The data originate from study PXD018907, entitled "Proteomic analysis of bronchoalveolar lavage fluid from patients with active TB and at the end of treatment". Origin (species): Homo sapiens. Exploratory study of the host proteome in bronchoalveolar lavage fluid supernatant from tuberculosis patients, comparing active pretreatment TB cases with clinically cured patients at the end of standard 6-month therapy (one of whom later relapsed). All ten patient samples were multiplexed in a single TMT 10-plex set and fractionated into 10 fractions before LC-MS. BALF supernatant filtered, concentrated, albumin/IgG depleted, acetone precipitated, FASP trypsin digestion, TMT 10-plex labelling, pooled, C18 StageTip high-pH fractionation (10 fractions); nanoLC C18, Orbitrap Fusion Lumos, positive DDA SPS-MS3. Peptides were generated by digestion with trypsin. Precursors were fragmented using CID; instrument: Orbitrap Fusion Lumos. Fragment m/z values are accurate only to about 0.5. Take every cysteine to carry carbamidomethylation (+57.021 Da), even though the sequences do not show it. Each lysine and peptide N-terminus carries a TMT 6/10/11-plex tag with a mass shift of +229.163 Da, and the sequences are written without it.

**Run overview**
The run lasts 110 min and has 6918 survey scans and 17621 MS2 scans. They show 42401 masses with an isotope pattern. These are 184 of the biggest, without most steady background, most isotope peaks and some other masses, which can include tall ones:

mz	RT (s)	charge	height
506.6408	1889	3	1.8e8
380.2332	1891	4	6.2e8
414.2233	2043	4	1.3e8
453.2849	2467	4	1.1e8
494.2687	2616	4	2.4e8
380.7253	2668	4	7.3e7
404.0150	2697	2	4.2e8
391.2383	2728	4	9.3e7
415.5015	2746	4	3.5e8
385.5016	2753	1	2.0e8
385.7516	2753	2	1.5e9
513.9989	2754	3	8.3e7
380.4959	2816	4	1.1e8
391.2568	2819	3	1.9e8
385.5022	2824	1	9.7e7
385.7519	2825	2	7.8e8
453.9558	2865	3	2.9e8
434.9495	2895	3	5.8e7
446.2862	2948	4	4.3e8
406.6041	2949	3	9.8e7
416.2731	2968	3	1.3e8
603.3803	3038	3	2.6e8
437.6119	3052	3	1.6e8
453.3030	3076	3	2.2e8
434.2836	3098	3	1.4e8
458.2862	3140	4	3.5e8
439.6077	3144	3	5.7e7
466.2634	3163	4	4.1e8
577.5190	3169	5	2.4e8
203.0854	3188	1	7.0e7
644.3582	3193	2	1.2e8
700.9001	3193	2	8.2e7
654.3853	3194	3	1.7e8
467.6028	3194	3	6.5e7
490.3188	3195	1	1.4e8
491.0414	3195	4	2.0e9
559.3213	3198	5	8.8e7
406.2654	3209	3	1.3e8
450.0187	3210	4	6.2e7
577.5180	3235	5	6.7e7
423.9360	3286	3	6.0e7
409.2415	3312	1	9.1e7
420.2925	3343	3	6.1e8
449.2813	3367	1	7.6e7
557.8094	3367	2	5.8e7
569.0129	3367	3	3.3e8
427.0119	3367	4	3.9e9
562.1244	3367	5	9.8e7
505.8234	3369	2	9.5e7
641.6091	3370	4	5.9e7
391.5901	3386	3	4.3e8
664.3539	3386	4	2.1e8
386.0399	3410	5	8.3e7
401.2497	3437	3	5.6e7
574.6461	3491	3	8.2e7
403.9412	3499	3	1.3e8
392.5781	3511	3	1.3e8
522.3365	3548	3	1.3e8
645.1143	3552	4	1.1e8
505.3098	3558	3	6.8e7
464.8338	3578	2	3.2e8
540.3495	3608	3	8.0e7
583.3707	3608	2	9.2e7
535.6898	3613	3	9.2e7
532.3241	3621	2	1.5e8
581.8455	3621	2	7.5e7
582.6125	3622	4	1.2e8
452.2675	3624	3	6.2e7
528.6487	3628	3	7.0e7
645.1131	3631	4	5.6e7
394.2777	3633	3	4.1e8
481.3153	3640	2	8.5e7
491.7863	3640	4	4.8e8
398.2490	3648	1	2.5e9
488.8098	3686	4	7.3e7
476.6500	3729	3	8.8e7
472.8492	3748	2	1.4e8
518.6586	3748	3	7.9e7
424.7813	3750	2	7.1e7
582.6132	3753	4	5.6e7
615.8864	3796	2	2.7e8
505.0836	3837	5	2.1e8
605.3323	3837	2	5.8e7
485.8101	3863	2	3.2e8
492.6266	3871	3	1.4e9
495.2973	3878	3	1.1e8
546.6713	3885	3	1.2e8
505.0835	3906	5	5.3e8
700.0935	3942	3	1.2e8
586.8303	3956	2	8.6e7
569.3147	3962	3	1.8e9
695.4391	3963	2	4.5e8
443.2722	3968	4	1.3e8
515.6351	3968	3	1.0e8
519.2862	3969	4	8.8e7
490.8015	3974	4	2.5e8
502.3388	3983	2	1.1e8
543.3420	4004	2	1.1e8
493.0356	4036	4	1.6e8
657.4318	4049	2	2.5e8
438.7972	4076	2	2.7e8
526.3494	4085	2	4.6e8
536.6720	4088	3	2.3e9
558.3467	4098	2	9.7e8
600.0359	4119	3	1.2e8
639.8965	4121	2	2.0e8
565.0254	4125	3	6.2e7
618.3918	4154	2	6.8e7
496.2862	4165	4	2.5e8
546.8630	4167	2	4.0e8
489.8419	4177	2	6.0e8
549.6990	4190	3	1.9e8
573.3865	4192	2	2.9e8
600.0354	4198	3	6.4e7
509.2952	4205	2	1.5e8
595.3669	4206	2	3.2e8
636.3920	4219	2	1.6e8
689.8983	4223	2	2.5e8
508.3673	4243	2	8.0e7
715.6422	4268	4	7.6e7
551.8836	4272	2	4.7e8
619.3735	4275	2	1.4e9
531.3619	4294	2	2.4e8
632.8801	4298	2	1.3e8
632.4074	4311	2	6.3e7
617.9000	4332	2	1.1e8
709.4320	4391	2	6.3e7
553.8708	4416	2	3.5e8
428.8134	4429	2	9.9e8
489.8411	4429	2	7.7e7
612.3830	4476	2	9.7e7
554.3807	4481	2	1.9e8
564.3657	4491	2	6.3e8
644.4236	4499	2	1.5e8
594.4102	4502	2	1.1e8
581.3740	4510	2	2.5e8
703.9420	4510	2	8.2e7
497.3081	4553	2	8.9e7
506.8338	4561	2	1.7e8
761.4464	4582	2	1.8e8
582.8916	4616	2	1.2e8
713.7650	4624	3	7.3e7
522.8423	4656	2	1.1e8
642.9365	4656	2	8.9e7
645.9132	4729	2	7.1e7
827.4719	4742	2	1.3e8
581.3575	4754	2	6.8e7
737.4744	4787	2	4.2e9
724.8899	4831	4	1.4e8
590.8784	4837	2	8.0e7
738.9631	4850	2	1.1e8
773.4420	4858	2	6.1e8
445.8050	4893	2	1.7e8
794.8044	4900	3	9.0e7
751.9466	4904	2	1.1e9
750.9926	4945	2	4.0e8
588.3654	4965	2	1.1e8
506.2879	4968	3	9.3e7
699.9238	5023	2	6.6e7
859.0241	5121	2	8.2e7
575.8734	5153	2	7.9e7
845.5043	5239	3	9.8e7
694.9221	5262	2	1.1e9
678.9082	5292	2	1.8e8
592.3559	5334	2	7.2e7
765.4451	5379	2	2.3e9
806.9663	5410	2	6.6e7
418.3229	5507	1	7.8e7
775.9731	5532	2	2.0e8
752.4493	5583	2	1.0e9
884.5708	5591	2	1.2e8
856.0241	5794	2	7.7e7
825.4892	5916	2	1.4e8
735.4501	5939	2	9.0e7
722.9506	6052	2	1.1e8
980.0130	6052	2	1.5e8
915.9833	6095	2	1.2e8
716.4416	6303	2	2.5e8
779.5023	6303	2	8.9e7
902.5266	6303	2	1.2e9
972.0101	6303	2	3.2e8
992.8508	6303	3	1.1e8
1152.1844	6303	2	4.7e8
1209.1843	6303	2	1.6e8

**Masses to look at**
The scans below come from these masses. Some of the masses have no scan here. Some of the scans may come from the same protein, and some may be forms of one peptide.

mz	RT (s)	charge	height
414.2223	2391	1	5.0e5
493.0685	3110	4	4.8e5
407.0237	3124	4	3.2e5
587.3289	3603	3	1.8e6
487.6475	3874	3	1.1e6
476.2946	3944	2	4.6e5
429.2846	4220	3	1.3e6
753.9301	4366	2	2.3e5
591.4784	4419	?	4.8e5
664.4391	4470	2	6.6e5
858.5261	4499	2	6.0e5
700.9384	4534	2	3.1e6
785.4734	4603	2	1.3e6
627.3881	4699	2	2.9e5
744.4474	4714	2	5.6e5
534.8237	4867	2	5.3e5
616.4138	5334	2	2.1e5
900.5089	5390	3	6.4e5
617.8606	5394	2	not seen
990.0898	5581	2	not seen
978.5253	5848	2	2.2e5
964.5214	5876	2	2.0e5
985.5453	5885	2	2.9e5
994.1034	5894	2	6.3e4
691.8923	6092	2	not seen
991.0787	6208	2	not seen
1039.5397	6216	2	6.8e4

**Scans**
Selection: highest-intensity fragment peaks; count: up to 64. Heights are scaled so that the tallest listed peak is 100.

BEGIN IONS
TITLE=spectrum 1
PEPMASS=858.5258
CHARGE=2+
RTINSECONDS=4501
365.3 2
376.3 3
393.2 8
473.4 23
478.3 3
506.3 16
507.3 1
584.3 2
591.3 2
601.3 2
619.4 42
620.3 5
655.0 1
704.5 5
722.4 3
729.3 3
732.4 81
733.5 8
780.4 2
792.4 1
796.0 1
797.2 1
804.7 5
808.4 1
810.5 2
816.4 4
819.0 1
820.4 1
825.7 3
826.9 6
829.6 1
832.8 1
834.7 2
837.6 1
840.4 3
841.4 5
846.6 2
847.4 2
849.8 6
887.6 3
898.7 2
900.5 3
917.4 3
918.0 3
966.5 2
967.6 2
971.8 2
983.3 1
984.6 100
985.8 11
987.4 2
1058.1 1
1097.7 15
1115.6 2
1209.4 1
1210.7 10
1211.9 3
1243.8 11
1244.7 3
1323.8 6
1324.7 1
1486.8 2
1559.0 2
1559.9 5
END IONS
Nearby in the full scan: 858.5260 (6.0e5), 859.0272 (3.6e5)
First choice: YILIPASQQPK
Probability correct: 0.99
Competing matches: n/a
Source protein: Indoleamine 2,3-dioxygenase 1 (IDO1, P14902)
Interpreted peaks: 365.3: a1, 376.3: y1, 393.2: b1, 473.4: y2, 478.3: a2, 506.3: b2, 507.3: b2 13C, 584.3: y3-NH3, 591.3: a3, 619.4: b3, 620.3: b3 13C, 704.5: a4, 729.3: y4, 732.4: b4, 733.5: b4 13C, 816.4: y5, 829.6: b5, 887.6: y6, 900.5: b6, 966.5: y7-H2O, 967.6: y7-NH3, 984.6: y7, 1097.7: y8, 1210.7: y9, 1243.8: b9, 1244.7: b9 13C

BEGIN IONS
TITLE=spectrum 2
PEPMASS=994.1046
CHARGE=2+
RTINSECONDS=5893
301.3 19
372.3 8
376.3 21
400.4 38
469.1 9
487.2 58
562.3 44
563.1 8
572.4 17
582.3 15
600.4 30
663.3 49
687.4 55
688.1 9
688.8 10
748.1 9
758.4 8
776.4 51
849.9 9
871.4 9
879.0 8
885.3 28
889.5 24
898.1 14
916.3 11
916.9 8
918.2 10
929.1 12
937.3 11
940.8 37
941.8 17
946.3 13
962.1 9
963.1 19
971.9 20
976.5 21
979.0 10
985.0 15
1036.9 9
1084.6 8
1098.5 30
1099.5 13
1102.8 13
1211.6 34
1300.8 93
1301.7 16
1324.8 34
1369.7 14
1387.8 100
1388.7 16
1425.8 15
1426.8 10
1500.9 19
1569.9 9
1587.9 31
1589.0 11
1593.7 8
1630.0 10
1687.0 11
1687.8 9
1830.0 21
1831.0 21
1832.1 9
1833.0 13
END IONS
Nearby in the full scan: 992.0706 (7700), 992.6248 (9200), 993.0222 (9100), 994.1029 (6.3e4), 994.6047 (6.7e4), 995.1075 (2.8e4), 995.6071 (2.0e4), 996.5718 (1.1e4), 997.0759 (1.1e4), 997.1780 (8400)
First choice: AVSISPTNVILTWK
Probability correct: 0.99
Competing matches: n/a
Source protein: Receptor-type tyrosine-protein phosphatase eta (PTPRJ, Q12913)
Interpreted peaks: 301.3: b1, 372.3: a2, 376.3: y1, 400.4: b2, 487.2: b3, 562.3: y2, 563.1: y2 13C, 572.4: a4, 582.3: b4-H2O, 600.4: b4, 663.3: y3, 687.4: b5, 758.4: y4-H2O, 776.4: y4, 889.5: y5, 985.0: precursor-H2O++, 1084.6: y7-H2O, 1098.5: b9, 1099.5: b9 13C, 1102.8: y7, 1211.6: b10, 1300.8: y9, 1301.7: y9 13C, 1324.8: b11, 1369.7: y10-H2O, 1387.8: y10, 1388.7: y10 13C, 1425.8: b12, 1426.8: b12 13C, 1500.9: y11, 1569.9: y12-H2O, 1587.9: y12, 1589.0: y12 13C, 1593.7: b13-H2O, 1687.0: y13

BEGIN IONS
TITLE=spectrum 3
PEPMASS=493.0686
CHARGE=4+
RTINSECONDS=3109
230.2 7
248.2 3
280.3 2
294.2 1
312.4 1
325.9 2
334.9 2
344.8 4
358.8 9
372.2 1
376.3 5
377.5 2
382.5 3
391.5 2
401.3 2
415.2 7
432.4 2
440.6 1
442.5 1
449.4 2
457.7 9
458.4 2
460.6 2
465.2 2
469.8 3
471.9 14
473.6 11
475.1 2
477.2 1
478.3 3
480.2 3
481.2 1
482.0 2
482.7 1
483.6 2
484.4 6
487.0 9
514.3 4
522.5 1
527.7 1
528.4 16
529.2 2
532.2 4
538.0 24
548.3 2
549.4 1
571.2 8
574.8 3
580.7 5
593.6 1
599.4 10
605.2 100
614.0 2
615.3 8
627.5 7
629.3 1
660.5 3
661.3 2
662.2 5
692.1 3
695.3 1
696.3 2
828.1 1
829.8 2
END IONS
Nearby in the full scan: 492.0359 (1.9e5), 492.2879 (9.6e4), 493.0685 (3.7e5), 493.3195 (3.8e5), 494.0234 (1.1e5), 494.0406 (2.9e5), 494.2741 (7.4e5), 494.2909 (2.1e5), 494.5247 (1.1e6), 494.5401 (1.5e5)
First choice: KELLLPGNNRK
Probability correct: 0.99
Competing matches: n/a
Source protein: Intercellular adhesion molecule 1 (ICAM1, P05362)
Interpreted peaks: 358.8: b2++, 376.3: y1, 377.5: y1 13C, 457.7: y6++, 471.9: b4++, 528.4: b5++, 605.2: b7++, 627.5: y9++, 692.1: y10++

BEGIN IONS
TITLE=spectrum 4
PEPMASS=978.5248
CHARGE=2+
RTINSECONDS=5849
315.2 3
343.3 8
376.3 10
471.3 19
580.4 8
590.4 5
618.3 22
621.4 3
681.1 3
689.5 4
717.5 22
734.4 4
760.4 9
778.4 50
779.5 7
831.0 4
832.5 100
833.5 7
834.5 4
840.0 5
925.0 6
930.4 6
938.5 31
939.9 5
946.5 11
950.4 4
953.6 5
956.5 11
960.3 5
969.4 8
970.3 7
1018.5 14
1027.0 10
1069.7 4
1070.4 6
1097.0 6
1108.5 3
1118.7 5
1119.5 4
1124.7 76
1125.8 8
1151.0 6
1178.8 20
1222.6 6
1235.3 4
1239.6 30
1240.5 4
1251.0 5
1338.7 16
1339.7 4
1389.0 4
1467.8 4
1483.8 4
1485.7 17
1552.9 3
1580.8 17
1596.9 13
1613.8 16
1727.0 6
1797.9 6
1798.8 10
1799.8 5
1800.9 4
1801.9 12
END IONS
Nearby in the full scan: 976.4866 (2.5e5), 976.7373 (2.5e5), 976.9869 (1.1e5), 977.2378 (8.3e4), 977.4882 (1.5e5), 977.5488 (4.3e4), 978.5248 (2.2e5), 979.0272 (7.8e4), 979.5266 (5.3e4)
First choice: IQFVDWCPTGFK
Probability correct: 0.99
Competing matches: n/a
Source protein: Tubulin alpha-1A chain (TUBA1A, Q71U36) (or a close relative)
Interpreted peaks: 315.2: a1, 343.3: b1, 376.3: y1, 471.3: b2, 580.4: y3, 590.4: a3, 618.3: b3, 689.5: a4, 717.5: b4, 734.4: y10-H2O++, 760.4: y5-H2O, 778.4: y5, 779.5: y5 13C, 832.5: b5, 833.5: b5 13C, 938.5: y6, 969.4: precursor-H2O++, 1018.5: b6, 1124.7: y7, 1125.8: y7 13C, 1178.8: b7, 1222.6: y8-NH3, 1239.6: y8, 1240.5: y8 13C, 1338.7: y9, 1339.7: y9 13C, 1467.8: y10-H2O, 1485.7: y10, 1580.8: b11, 1613.8: y11

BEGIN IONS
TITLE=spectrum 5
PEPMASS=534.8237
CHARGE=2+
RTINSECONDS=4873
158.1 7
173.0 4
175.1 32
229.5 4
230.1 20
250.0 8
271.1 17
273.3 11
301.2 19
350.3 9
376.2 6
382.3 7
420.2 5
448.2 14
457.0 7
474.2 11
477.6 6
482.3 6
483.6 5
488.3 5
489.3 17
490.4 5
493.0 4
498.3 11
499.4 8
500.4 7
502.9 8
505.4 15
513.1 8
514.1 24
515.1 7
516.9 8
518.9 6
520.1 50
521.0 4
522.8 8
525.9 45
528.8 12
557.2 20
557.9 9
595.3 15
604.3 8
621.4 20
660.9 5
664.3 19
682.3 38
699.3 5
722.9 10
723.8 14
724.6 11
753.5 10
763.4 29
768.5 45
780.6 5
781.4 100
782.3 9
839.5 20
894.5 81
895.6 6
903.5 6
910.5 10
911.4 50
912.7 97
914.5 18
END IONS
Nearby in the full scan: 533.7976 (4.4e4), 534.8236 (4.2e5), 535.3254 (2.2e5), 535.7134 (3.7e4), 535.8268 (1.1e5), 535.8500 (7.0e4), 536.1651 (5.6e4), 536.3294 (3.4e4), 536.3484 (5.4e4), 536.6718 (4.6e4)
First choice: AFFSVLR
Probability correct: 0.99
Competing matches: n/a
Source protein: Indoleamine 2,3-dioxygenase 1 (IDO1, P14902)
Interpreted peaks: 158.1: y1-NH3, 175.1: y1, 271.1: y2-NH3, 273.3: a1, 301.2: b1, 420.2: a2, 448.2: b2, 474.2: y4, 525.9: precursor-H2O++, 595.3: b3, 604.3: y5-NH3, 621.4: y5, 664.3: b4-H2O, 682.3: b4, 753.5: a5, 763.4: b5-H2O, 768.5: y6, 781.4: b5, 782.3: b5 13C, 894.5: b6, 895.6: b6 13C

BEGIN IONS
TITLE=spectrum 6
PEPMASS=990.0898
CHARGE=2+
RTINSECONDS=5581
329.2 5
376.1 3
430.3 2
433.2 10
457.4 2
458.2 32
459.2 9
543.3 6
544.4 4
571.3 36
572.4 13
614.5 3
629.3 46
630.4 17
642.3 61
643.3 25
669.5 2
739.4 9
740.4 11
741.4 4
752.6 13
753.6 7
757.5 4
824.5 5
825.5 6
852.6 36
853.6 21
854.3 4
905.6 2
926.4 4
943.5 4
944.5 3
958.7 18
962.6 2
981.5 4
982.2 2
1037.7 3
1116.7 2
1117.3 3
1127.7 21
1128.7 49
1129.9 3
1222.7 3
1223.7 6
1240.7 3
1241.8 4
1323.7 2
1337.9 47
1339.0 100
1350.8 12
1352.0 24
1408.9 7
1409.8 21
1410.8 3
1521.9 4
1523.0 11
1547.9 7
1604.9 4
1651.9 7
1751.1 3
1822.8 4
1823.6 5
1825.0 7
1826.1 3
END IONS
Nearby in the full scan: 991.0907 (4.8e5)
First choice: VELAPLPSWQPVGK
Probability correct: 0.99
Competing matches: n/a
Source protein: Intercellular adhesion molecule 1 (ICAM1, P05362)
Interpreted peaks: 329.2: b1, 376.1: y1, 430.3: a2, 433.2: y2, 458.2: b2, 459.2: b2 13C, 543.3: a3, 571.3: b3, 572.4: b3 13C, 614.5: a4, 629.3: y4, 630.4: y4 13C, 642.3: b4, 643.3: b4 13C, 669.5: y10++, 739.4: b5, 740.4: y5-NH3, 741.4: y5-NH3 13C, 752.6: y12-H2O++, 757.5: y5, 824.5: a6, 852.6: b6, 853.6: b6 13C, 943.5: y6, 1127.7: y8, 1223.7: y9-NH3, 1240.7: y9, 1337.9: y10, 1350.8: b10, 1408.9: y11, 1521.9: y12

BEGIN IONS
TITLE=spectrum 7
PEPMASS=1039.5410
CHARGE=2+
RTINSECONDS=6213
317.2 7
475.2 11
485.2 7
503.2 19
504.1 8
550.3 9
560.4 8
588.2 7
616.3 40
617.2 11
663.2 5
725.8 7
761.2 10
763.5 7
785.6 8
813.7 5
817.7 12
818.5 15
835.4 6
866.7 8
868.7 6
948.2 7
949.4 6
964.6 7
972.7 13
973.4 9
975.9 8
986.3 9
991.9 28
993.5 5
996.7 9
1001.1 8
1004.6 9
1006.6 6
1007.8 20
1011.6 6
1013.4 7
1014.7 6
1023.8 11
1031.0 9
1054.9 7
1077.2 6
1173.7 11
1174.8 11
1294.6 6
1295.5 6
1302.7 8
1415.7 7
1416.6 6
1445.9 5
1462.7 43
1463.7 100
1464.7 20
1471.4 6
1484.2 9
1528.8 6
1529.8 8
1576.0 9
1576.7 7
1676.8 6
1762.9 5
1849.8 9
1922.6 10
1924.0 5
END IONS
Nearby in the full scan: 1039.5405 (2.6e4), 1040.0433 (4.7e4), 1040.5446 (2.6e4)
First choice: SWLPAGCETAILFPMR
Probability correct: 0.99
Competing matches: n/a
Source protein: Pentraxin-related protein PTX3 (PTX3, P26022)
Interpreted peaks: 317.2: b1, 475.2: a2, 485.2: b2-H2O, 503.2: b2, 504.1: b2 13C, 550.3: y4, 616.3: b3, 617.2: b3 13C, 663.2: y5, 973.4: a7, 1294.6: y11, 1295.5: y11 13C, 1302.7: b10, 1415.7: b11, 1416.6: b11 13C, 1462.7: y13, 1528.8: b12

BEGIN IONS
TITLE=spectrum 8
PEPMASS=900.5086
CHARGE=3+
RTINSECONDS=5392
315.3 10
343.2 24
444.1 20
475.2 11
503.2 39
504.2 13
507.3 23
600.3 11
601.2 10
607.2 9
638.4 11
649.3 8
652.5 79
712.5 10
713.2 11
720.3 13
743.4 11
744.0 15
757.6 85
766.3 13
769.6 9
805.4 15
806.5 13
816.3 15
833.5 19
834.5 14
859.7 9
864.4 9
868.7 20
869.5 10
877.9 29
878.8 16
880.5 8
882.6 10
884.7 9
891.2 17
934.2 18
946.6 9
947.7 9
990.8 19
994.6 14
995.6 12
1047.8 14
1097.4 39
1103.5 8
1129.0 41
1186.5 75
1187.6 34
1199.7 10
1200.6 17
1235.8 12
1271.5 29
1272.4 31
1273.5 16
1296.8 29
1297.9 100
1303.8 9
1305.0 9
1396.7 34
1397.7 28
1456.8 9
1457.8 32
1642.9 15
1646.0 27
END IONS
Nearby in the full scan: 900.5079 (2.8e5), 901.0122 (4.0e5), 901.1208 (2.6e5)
First choice: VDYIIIKPLPGYSCDMK
Probability correct: 0.99
Competing matches: n/a
Source protein: Glycerophosphocholine phosphodiesterase GPCPD1 (GPCPD1, Q9NPB8)
Interpreted peaks: 444.1: b2, 507.3: y2, 607.2: b3, 652.5: b7++, 720.3: b4, 757.6: b9++, 833.5: b5, 869.5: y5, 877.9: y11++, 934.2: y12++, 946.6: b6, 990.8: y13++, 1097.4: b15++, 1129.0: y15++, 1186.5: y8, 1187.6: y8 13C, 1303.8: b7, 1305.0: b7 13C, 1396.7: y10, 1397.7: y10 13C

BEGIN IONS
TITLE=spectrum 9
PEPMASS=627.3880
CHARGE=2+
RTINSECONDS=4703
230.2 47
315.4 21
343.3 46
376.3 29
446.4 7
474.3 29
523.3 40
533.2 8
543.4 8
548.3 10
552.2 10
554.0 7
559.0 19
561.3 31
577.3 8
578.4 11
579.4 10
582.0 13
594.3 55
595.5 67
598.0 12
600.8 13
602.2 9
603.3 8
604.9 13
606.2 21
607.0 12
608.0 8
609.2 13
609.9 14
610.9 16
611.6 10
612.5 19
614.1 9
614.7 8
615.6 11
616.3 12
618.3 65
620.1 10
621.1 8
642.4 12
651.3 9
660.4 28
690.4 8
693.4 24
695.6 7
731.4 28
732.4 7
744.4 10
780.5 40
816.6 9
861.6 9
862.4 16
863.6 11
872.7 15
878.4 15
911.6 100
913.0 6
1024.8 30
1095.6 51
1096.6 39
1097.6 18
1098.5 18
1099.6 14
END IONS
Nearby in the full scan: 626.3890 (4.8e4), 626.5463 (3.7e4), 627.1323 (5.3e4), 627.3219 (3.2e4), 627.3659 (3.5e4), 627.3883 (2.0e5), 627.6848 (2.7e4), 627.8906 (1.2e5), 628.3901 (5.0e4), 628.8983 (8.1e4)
First choice: IMSVAFK
Probability correct: 0.99
Competing matches: n/a
Source protein: Macrophage mannose receptor 1 (MRC1, P22897)
Interpreted peaks: 343.3: b1, 376.3: y1, 446.4: a2, 474.3: b2, 523.3: y2, 543.4: b3-H2O, 561.3: b3, 577.3: y3-NH3, 594.3: y3, 618.3: precursor-H2O++, 642.4: b4-H2O, 660.4: b4, 693.4: y4, 731.4: b5, 732.4: b5 13C, 780.5: y5, 878.4: b6, 911.6: y6

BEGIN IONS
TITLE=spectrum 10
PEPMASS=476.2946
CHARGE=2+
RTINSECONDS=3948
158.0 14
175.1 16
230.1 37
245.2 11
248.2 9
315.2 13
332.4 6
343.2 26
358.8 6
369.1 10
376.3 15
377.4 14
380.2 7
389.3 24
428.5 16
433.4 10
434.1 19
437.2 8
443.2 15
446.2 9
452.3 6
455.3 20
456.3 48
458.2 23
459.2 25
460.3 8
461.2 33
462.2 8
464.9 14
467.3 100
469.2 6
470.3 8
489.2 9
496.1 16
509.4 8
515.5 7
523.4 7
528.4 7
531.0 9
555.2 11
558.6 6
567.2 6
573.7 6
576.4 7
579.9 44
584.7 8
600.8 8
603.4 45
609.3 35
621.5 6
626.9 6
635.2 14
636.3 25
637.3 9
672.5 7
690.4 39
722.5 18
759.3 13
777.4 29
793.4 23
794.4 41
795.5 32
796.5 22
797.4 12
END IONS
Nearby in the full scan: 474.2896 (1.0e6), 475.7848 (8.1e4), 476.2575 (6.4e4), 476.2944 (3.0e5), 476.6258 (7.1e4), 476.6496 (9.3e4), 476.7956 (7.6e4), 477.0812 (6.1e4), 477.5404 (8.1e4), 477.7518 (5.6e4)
First choice: no confident match

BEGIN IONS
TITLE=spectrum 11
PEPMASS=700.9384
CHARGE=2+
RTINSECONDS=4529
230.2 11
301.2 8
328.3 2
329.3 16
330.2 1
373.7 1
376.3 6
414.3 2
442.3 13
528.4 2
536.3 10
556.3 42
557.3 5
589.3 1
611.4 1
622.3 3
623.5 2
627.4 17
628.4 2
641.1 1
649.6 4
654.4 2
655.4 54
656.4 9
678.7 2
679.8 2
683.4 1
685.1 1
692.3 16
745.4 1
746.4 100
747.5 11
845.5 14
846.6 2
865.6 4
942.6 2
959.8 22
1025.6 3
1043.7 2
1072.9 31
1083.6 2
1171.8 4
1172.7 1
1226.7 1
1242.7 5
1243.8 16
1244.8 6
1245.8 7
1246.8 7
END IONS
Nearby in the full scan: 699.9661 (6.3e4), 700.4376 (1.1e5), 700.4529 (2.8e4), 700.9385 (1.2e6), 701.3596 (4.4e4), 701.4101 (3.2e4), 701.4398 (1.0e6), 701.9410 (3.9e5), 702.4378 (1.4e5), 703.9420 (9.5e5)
First choice: VLNVPLCK
Probability correct: 0.99
Competing matches: n/a
Source protein: Folate receptor alpha (FOLR1, P15328)
Interpreted peaks: 301.2: a1, 329.3: b1, 376.3: y1, 414.3: a2, 442.3: b2, 528.4: a3, 536.3: y2, 556.3: b3, 557.3: b3 13C, 627.4: a4, 649.6: y3, 655.4: b4, 656.4: b4 13C, 746.4: y4, 747.5: y4 13C, 845.5: y5, 846.6: y5 13C, 865.6: b6, 959.8: y6, 1025.6: b7, 1072.9: y7

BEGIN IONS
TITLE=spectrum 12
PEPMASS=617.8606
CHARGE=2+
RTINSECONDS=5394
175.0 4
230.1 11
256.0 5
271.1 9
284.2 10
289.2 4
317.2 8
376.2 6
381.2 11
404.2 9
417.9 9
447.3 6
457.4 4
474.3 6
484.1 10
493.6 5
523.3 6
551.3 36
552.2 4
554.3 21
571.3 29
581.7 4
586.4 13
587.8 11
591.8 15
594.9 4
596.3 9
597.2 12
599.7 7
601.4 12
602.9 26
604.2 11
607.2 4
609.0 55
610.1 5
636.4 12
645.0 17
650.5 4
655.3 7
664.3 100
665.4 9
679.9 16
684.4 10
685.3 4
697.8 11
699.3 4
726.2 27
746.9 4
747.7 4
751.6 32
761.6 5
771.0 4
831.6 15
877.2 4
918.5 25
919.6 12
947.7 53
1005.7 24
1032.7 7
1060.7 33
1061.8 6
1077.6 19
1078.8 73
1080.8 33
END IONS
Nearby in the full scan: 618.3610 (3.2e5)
First choice: SSFLPWIR
Probability correct: 0.99
Competing matches: n/a
Source protein: Cathepsin G (CTSG, P08311)
Interpreted peaks: 175.0: y1, 271.1: y2-NH3, 289.2: a1, 317.2: b1, 376.2: a2, 404.2: b2, 457.4: y3-NH3, 474.3: y3, 523.3: a3, 551.3: b3, 552.2: b3 13C, 554.3: y4-NH3, 571.3: y4, 609.0: precursor-H2O++, 636.4: a4, 664.3: b4, 665.4: b4 13C, 684.4: y5, 685.3: y5 13C, 761.6: b5, 831.6: y6, 918.5: y7, 919.6: y7 13C, 947.7: b6, 1032.7: a7, 1060.7: b7, 1061.8: b7 13C

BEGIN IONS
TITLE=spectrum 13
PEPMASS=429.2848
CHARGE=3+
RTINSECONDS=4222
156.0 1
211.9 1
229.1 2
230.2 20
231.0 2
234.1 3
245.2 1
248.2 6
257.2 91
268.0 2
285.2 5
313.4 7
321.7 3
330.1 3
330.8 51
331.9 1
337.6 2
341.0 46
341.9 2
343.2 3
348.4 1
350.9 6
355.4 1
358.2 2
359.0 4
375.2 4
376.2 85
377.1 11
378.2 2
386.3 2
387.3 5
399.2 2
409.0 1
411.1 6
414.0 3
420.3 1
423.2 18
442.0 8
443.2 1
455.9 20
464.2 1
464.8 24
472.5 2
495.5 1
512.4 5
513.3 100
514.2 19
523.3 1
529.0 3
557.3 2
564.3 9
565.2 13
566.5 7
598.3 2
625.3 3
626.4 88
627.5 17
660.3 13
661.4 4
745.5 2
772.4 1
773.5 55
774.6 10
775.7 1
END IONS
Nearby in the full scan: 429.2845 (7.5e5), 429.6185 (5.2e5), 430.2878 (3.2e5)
First choice: LGIFLHK
Probability correct: 0.98
Competing matches: n/a
Source protein: Regulator of G-protein signaling 16 (RGS16, O15492)
Interpreted peaks: 257.2: y2++ or b3++, 321.7: b4-H2O++, 330.8: b4++, 343.2: b1, 376.2: y1, 377.1: y1 13C, 423.2: precursor-H2O+++, 455.9: b6++, 472.5: y6++, 513.3: y2 or b3, 626.4: y3, 627.5: y3 13C, 660.3: b4, 661.4: b4 13C, 773.5: y4 or b5

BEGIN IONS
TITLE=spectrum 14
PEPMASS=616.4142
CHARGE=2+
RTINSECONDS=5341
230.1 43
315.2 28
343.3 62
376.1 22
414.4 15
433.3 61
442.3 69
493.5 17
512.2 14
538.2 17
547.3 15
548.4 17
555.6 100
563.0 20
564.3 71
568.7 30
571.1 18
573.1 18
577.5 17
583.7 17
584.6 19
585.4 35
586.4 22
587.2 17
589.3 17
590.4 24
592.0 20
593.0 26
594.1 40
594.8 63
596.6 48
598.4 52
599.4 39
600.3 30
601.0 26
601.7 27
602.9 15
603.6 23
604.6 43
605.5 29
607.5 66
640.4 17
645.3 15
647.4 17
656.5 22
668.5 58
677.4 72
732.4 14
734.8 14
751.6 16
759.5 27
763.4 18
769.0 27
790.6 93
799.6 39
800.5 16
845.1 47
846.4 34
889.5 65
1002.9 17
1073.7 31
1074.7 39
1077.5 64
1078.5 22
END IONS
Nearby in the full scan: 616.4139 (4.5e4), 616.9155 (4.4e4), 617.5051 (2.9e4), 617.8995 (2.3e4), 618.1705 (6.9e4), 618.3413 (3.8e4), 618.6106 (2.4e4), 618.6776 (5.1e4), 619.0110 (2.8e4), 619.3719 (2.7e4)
First choice: LVLLMGK
Probability correct: 0.99
Competing matches: n/a
Source protein: Profilin-1 (PFN1, P07737)
Interpreted peaks: 315.2: a1, 343.3: b1, 414.4: a2, 433.3: y2, 442.3: b2, 547.3: y3-NH3, 555.6: b3, 564.3: y3, 607.5: precursor-H2O++, 668.5: b4, 677.4: y4, 790.6: y5, 799.6: b5, 800.5: b5 13C, 889.5: y6

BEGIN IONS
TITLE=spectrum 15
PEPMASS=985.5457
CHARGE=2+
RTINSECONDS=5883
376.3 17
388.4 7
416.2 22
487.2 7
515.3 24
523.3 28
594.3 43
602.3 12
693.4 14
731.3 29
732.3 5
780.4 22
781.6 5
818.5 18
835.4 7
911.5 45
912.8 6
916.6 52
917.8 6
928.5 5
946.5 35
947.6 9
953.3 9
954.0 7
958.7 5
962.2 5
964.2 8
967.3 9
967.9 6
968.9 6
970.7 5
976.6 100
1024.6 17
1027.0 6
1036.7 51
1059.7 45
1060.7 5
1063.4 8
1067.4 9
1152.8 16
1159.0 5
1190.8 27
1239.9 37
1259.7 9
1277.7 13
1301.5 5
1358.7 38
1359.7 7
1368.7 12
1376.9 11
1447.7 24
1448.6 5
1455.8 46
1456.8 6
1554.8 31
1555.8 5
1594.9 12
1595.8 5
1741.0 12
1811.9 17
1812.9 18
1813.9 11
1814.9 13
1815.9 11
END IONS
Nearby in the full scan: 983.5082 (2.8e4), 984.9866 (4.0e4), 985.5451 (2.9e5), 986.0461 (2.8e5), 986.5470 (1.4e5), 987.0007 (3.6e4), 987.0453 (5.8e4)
Compared with scan 9, the neutral mass is about 716.32 Da heavier. Shared peaks include that scan's y1, y2, y3, y4, y5 and y6. Shifted by that mass: that scan's b1 to 1059.7 (b7 here), b2 to 1190.8 (b8 here), b3 to 1277.7 (b9 here), b4 to 1376.9 (b10 here), b5 to 1447.7 (b11 here).
First choice: WVSESQIMSVAFK
Probability correct: 0.99
Competing matches: n/a
Source protein: Macrophage mannose receptor 1 (MRC1, P22897)
Interpreted peaks: 376.3: y1, 388.4: a1, 416.2: b1, 487.2: a2, 515.3: b2, 523.3: y2, 594.3: y3, 602.3: b3, 693.4: y4, 731.3: b4, 732.3: b4 13C, 780.4: y5, 818.5: b5, 911.5: y6, 928.5: b6-H2O, 946.5: b6, 947.6: b6 13C, 976.6: precursor-H2O++, 1024.6: y7, 1059.7: b7, 1060.7: b7 13C, 1152.8: y8, 1190.8: b8, 1239.9: y9, 1259.7: b9-H2O, 1277.7: b9, 1358.7: b10-H2O, 1368.7: y10, 1376.9: b10, 1447.7: b11, 1448.6: b11 13C, 1455.8: y11, 1456.8: y11 13C, 1554.8: y12, 1555.8: y12 13C, 1594.9: b12, 1595.8: b12 13C

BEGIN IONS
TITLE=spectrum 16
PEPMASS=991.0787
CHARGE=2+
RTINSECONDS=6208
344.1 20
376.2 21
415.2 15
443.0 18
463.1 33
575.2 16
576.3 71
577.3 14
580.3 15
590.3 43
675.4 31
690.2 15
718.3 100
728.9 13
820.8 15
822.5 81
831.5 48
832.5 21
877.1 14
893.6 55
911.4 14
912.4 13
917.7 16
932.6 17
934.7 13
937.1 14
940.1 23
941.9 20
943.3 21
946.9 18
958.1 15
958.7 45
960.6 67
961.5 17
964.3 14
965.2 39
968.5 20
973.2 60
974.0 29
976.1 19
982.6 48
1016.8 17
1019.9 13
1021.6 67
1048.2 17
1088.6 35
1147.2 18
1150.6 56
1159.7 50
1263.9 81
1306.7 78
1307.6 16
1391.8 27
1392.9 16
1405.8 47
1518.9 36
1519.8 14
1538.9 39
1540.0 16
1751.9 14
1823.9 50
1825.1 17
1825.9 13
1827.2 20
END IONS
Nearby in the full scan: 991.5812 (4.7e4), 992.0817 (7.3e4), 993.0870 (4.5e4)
First choice: NVFQLEQAFVLSK
Probability correct: 0.99
Competing matches: n/a
Source protein: Alpha-N-acetylglucosaminidase (NAGLU, P54802)
Interpreted peaks: 344.1: b1, 376.2: y1, 415.2: a2, 463.1: y2, 576.3: y3, 577.3: y3 13C, 590.3: b3, 675.4: y4, 718.3: b4, 822.5: y5, 831.5: b5, 832.5: b5 13C, 893.6: y6, 932.6: a6, 960.6: b6, 961.5: b6 13C, 1021.6: y7, 1088.6: b7, 1150.6: y8, 1159.7: b8, 1263.9: y9, 1306.7: b9, 1307.6: b9 13C, 1391.8: y10, 1392.9: y10 13C, 1405.8: b10, 1518.9: b11, 1519.8: b11 13C, 1538.9: y11, 1540.0: y11 13C

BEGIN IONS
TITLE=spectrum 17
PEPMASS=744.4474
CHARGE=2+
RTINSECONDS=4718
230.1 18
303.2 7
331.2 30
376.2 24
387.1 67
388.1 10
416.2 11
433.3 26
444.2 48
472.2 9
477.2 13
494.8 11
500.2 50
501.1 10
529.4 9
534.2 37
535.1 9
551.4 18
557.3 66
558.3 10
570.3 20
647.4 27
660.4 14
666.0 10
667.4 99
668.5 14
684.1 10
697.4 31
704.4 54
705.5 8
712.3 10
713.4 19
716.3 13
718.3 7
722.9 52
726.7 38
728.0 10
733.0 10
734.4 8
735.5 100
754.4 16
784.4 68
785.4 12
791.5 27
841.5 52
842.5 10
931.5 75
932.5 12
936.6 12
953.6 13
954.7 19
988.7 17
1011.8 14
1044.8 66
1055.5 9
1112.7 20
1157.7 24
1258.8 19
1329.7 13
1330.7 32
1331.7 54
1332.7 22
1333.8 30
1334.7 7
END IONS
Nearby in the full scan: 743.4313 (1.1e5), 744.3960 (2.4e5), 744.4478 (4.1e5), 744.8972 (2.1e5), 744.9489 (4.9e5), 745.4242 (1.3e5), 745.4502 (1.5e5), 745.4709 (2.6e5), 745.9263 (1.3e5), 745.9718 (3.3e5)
First choice: TILFSYGTK
Probability correct: 0.99
Competing matches: n/a
Source protein: Pentraxin-related protein PTX3 (PTX3, P26022)
Interpreted peaks: 303.2: a1, 331.2: b1, 376.2: y1, 416.2: a2, 444.2: b2, 477.2: y2, 529.4: a3, 534.2: y3, 535.1: y3 13C, 557.3: b3, 558.3: b3 13C, 697.4: y4, 704.4: b4, 705.5: b4 13C, 735.5: precursor-H2O++, 784.4: y5, 785.4: y5 13C, 791.5: b5, 931.5: y6, 932.5: y6 13C, 936.6: b6-H2O, 1112.7: b8, 1157.7: y8

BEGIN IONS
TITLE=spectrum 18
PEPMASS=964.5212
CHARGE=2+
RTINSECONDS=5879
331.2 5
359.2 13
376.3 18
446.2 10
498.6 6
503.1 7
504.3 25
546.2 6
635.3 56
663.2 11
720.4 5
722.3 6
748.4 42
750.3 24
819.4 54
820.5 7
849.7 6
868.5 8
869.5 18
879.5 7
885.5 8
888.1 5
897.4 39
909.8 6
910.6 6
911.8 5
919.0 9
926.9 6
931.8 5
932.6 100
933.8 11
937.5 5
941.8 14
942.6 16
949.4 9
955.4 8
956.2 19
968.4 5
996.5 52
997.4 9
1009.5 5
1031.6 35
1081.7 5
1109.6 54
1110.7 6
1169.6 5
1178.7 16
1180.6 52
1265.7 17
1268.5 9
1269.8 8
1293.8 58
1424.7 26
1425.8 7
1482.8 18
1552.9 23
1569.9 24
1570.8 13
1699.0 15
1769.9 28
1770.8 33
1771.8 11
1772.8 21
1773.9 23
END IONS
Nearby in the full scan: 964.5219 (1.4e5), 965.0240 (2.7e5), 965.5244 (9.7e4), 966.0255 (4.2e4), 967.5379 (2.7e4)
First choice: ESGCSFVLALMQK
Probability correct: 0.99
Competing matches: n/a
Source protein: Calpain-1 catalytic subunit (CAPN1, P07384)
Interpreted peaks: 331.2: a1, 359.2: b1, 376.3: y1, 446.2: b2, 504.3: y2, 635.3: y3, 663.2: b4, 722.3: a5, 748.4: y4, 750.3: b5, 819.4: y5, 820.5: y5 13C, 869.5: a6, 879.5: b6-H2O, 897.4: b6, 932.6: y6, 933.8: y6 13C, 955.4: precursor-H2O++, 996.5: b7, 997.4: b7 13C, 1031.6: y7, 1081.7: a8, 1109.6: b8, 1110.7: b8 13C, 1178.7: y8, 1180.6: b9, 1265.7: y9, 1293.8: b10, 1424.7: b11, 1482.8: y11, 1552.9: b12 or y12-NH3, 1569.9: y12, 1570.8: y12 13C

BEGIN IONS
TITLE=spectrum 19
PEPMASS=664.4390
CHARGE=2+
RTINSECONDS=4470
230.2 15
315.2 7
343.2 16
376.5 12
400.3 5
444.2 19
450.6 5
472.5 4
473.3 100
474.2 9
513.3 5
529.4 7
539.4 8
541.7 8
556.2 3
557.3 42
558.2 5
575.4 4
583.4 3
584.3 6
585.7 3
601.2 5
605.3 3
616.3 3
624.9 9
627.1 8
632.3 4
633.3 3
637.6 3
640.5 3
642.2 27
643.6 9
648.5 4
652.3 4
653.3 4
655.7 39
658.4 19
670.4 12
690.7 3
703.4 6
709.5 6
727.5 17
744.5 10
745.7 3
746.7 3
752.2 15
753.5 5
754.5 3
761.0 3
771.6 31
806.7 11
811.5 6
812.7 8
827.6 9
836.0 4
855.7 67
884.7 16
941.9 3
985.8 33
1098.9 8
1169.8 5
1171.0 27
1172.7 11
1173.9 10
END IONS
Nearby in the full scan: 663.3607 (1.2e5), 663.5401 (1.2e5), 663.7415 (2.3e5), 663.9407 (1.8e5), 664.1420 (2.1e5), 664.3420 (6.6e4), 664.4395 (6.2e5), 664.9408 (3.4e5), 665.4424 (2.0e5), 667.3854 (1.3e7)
First choice: LGALALSPK
Probability correct: 0.50
Competing matches: n/a
Source protein: Cadherin-16 (CDH16, O75309), if the peptide is right
Interpreted peaks: 343.2: b1, 376.5: y1, 400.3: b2, 473.3: y2, 474.2: y2 13C, 584.3: b4, 637.6: b5-H2O, 655.7: precursor-H2O++, 727.5: y5-NH3, 744.5: y5, 855.7: b7, 985.8: y8

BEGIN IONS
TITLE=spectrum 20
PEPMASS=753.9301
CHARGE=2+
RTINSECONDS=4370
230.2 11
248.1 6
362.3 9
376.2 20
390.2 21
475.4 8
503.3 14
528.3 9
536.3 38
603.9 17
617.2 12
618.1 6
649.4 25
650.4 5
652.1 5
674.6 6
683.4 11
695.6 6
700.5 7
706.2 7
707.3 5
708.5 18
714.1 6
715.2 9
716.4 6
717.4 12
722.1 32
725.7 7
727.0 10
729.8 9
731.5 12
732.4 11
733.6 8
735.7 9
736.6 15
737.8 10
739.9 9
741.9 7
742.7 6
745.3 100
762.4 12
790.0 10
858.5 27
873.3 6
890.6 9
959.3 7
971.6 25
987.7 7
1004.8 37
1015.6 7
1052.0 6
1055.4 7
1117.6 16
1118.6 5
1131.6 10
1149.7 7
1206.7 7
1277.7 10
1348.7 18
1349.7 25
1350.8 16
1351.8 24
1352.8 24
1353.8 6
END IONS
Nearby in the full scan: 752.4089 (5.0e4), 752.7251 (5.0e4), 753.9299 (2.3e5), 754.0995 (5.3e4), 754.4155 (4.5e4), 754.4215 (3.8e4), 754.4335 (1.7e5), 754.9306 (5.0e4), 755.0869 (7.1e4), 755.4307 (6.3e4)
First choice: CINQLLCK
Probability correct: 0.99
Competing matches: n/a
Source protein: Selenoprotein P (SELENOP, P49908)
Interpreted peaks: 362.3: a1, 376.2: y1, 390.2: b1, 503.3: b2, 536.3: y2, 617.2: b3, 618.1: b3 13C, 649.4: y3, 650.4: y3 13C, 717.4: a4, 762.4: y4, 858.5: b5, 890.6: y5, 971.6: b6, 1004.8: y6, 1117.6: y7, 1118.6: y7 13C, 1131.6: b7

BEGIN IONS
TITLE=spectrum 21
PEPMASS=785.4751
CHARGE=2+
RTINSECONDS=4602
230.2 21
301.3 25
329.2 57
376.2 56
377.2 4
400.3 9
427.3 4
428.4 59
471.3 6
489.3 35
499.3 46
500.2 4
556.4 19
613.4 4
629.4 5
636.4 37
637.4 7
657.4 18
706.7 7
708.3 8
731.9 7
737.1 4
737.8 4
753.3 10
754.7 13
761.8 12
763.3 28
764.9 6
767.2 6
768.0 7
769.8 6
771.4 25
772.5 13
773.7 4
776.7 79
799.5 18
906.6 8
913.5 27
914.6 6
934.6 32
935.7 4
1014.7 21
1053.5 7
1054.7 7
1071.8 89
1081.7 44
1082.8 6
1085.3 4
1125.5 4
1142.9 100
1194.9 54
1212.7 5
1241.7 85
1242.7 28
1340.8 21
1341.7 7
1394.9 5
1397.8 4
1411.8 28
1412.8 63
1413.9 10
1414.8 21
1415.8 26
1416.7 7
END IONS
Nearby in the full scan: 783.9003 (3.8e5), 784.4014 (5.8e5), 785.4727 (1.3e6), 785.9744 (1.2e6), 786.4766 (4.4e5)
First choice: VVAGTNYFIK
Probability correct: 0.99
Competing matches: n/a
Source protein: Cystatin-B (CSTB, P04080)
Interpreted peaks: 301.3: a1, 329.2: b1, 376.2: y1, 377.2: y1 13C, 400.3: a2, 428.4: b2, 489.3: y2, 499.3: b3, 500.2: b3 13C, 556.4: b4, 629.4: a5, 636.4: y3, 637.4: y3 13C, 657.4: b5, 753.3: b6-H2O, 771.4: b6, 772.5: b6 13C, 776.7: precursor-H2O++, 799.5: y4, 906.6: a7, 913.5: y5, 914.6: y5 13C, 934.6: b7, 935.7: b7 13C, 1014.7: y6, 1071.8: y7, 1081.7: b8, 1082.8: b8 13C, 1125.5: y8-NH3, 1241.7: y9, 1242.7: y9 13C

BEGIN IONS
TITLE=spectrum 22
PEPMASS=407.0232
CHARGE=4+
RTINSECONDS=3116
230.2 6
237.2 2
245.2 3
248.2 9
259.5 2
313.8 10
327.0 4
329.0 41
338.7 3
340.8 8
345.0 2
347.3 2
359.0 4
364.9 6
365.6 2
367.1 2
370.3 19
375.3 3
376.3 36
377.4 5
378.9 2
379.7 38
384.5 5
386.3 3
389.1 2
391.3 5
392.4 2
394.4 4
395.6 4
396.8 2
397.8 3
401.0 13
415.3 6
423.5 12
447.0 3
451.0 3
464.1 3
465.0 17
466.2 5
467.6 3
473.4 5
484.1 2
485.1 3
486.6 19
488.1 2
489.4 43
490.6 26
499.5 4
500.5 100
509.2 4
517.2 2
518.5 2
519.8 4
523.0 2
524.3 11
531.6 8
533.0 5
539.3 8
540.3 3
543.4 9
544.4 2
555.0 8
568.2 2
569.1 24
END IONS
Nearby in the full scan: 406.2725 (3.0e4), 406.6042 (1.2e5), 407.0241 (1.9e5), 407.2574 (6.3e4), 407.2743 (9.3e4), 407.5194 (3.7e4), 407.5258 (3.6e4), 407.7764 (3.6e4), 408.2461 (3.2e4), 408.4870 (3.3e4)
First choice: KELVAHLK
Probability correct: 0.99
Competing matches: n/a
Source protein: Endoglin (ENG, P17813)
Interpreted peaks: 313.8: y3++, 376.3: y1, 377.4: y1 13C, 379.7: b6+++, 465.0: b4++, 489.4: y2, 500.5: b5++, 569.1: b6++

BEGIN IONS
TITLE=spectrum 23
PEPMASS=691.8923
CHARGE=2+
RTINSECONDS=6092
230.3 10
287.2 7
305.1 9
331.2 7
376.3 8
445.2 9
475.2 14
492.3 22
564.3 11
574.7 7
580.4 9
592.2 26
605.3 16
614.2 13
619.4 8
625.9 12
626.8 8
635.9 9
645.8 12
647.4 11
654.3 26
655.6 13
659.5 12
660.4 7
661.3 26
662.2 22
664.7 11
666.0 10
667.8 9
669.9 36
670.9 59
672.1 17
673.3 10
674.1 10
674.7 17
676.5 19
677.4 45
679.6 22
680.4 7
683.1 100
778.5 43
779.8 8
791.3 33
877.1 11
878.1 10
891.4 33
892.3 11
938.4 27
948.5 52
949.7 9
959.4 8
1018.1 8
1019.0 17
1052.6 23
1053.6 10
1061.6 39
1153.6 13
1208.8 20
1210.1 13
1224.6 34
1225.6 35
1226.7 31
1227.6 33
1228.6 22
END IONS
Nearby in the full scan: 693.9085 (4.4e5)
First choice: TNFWIGLFR
Probability correct: 0.99
Competing matches: n/a
Source protein: Macrophage mannose receptor 1 (MRC1, P22897)
Interpreted peaks: 305.1: y2-NH3, 331.2: b1, 445.2: b2, 475.2: y4-NH3, 492.3: y4, 564.3: a3, 592.2: b3, 605.3: y5, 683.1: precursor-H2O++, 778.5: b4, 791.3: y6, 891.4: b5, 892.3: b5 13C, 938.4: y7, 948.5: b6, 949.7: b6 13C, 1052.6: y8, 1053.6: y8 13C, 1061.6: b7, 1208.8: b8

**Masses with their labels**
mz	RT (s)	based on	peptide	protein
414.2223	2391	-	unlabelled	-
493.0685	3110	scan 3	KELLLPGNNRK	ICAM1
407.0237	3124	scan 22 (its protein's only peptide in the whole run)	KELVAHLK	ENG (rests on one peptide)
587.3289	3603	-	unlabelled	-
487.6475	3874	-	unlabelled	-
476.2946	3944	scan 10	unlabelled	-
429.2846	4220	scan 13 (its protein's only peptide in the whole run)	LGIFLHK	RGS16 (rests on one peptide)
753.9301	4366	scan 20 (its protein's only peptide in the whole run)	CINQLLCK	SELENOP (rests on one peptide)
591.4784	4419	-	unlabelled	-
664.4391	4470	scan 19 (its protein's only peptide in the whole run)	LGALALSPK (uncertain)	CDH16, if the peptide is right (rests on one peptide)
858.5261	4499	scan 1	YILIPASQQPK	IDO1
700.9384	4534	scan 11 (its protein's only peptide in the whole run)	VLNVPLCK	FOLR1 (rests on one peptide)
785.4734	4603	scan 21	VVAGTNYFIK	CSTB
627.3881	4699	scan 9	IMSVAFK	MRC1
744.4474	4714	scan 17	TILFSYGTK	PTX3
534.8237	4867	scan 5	AFFSVLR	IDO1
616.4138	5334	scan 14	LVLLMGK	PFN1
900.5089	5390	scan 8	VDYIIIKPLPGYSCDMK	GPCPD1
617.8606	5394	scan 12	SSFLPWIR	CTSG
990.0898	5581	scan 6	VELAPLPSWQPVGK	ICAM1
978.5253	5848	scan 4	IQFVDWCPTGFK	TUBA1A (or a close relative)
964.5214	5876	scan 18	ESGCSFVLALMQK	CAPN1
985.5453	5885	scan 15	WVSESQIMSVAFK	MRC1
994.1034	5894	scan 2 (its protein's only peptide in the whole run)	AVSISPTNVILTWK	PTPRJ (rests on one peptide)
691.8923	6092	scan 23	TNFWIGLFR	MRC1
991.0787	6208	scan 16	NVFQLEQAFVLSK	NAGLU
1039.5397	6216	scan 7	SWLPAGCETAILFPMR	PTX3

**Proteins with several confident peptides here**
- Scans 1 and 5: 2 peptides of Indoleamine 2,3-dioxygenase 1 (IDO1, P14902). These scans cover residues 225-231 and 353-363 of its 403 residues.
- Scans 3 and 6: 2 peptides of Intercellular adhesion molecule 1 (ICAM1, P05362). These scans cover residues 67-77 and 116-129 of its 532 residues.
- Scans 7 and 17: 2 peptides of Pentraxin-related protein PTX3 (PTX3, P26022). These scans cover residues 173-188 and 222-230 of its 381 residues.
- Scans 9, 15 and 23: 3 peptides of Macrophage mannose receptor 1 (MRC1, P22897). These scans cover residues 60-72 and 1293-1301 of its 1456 residues.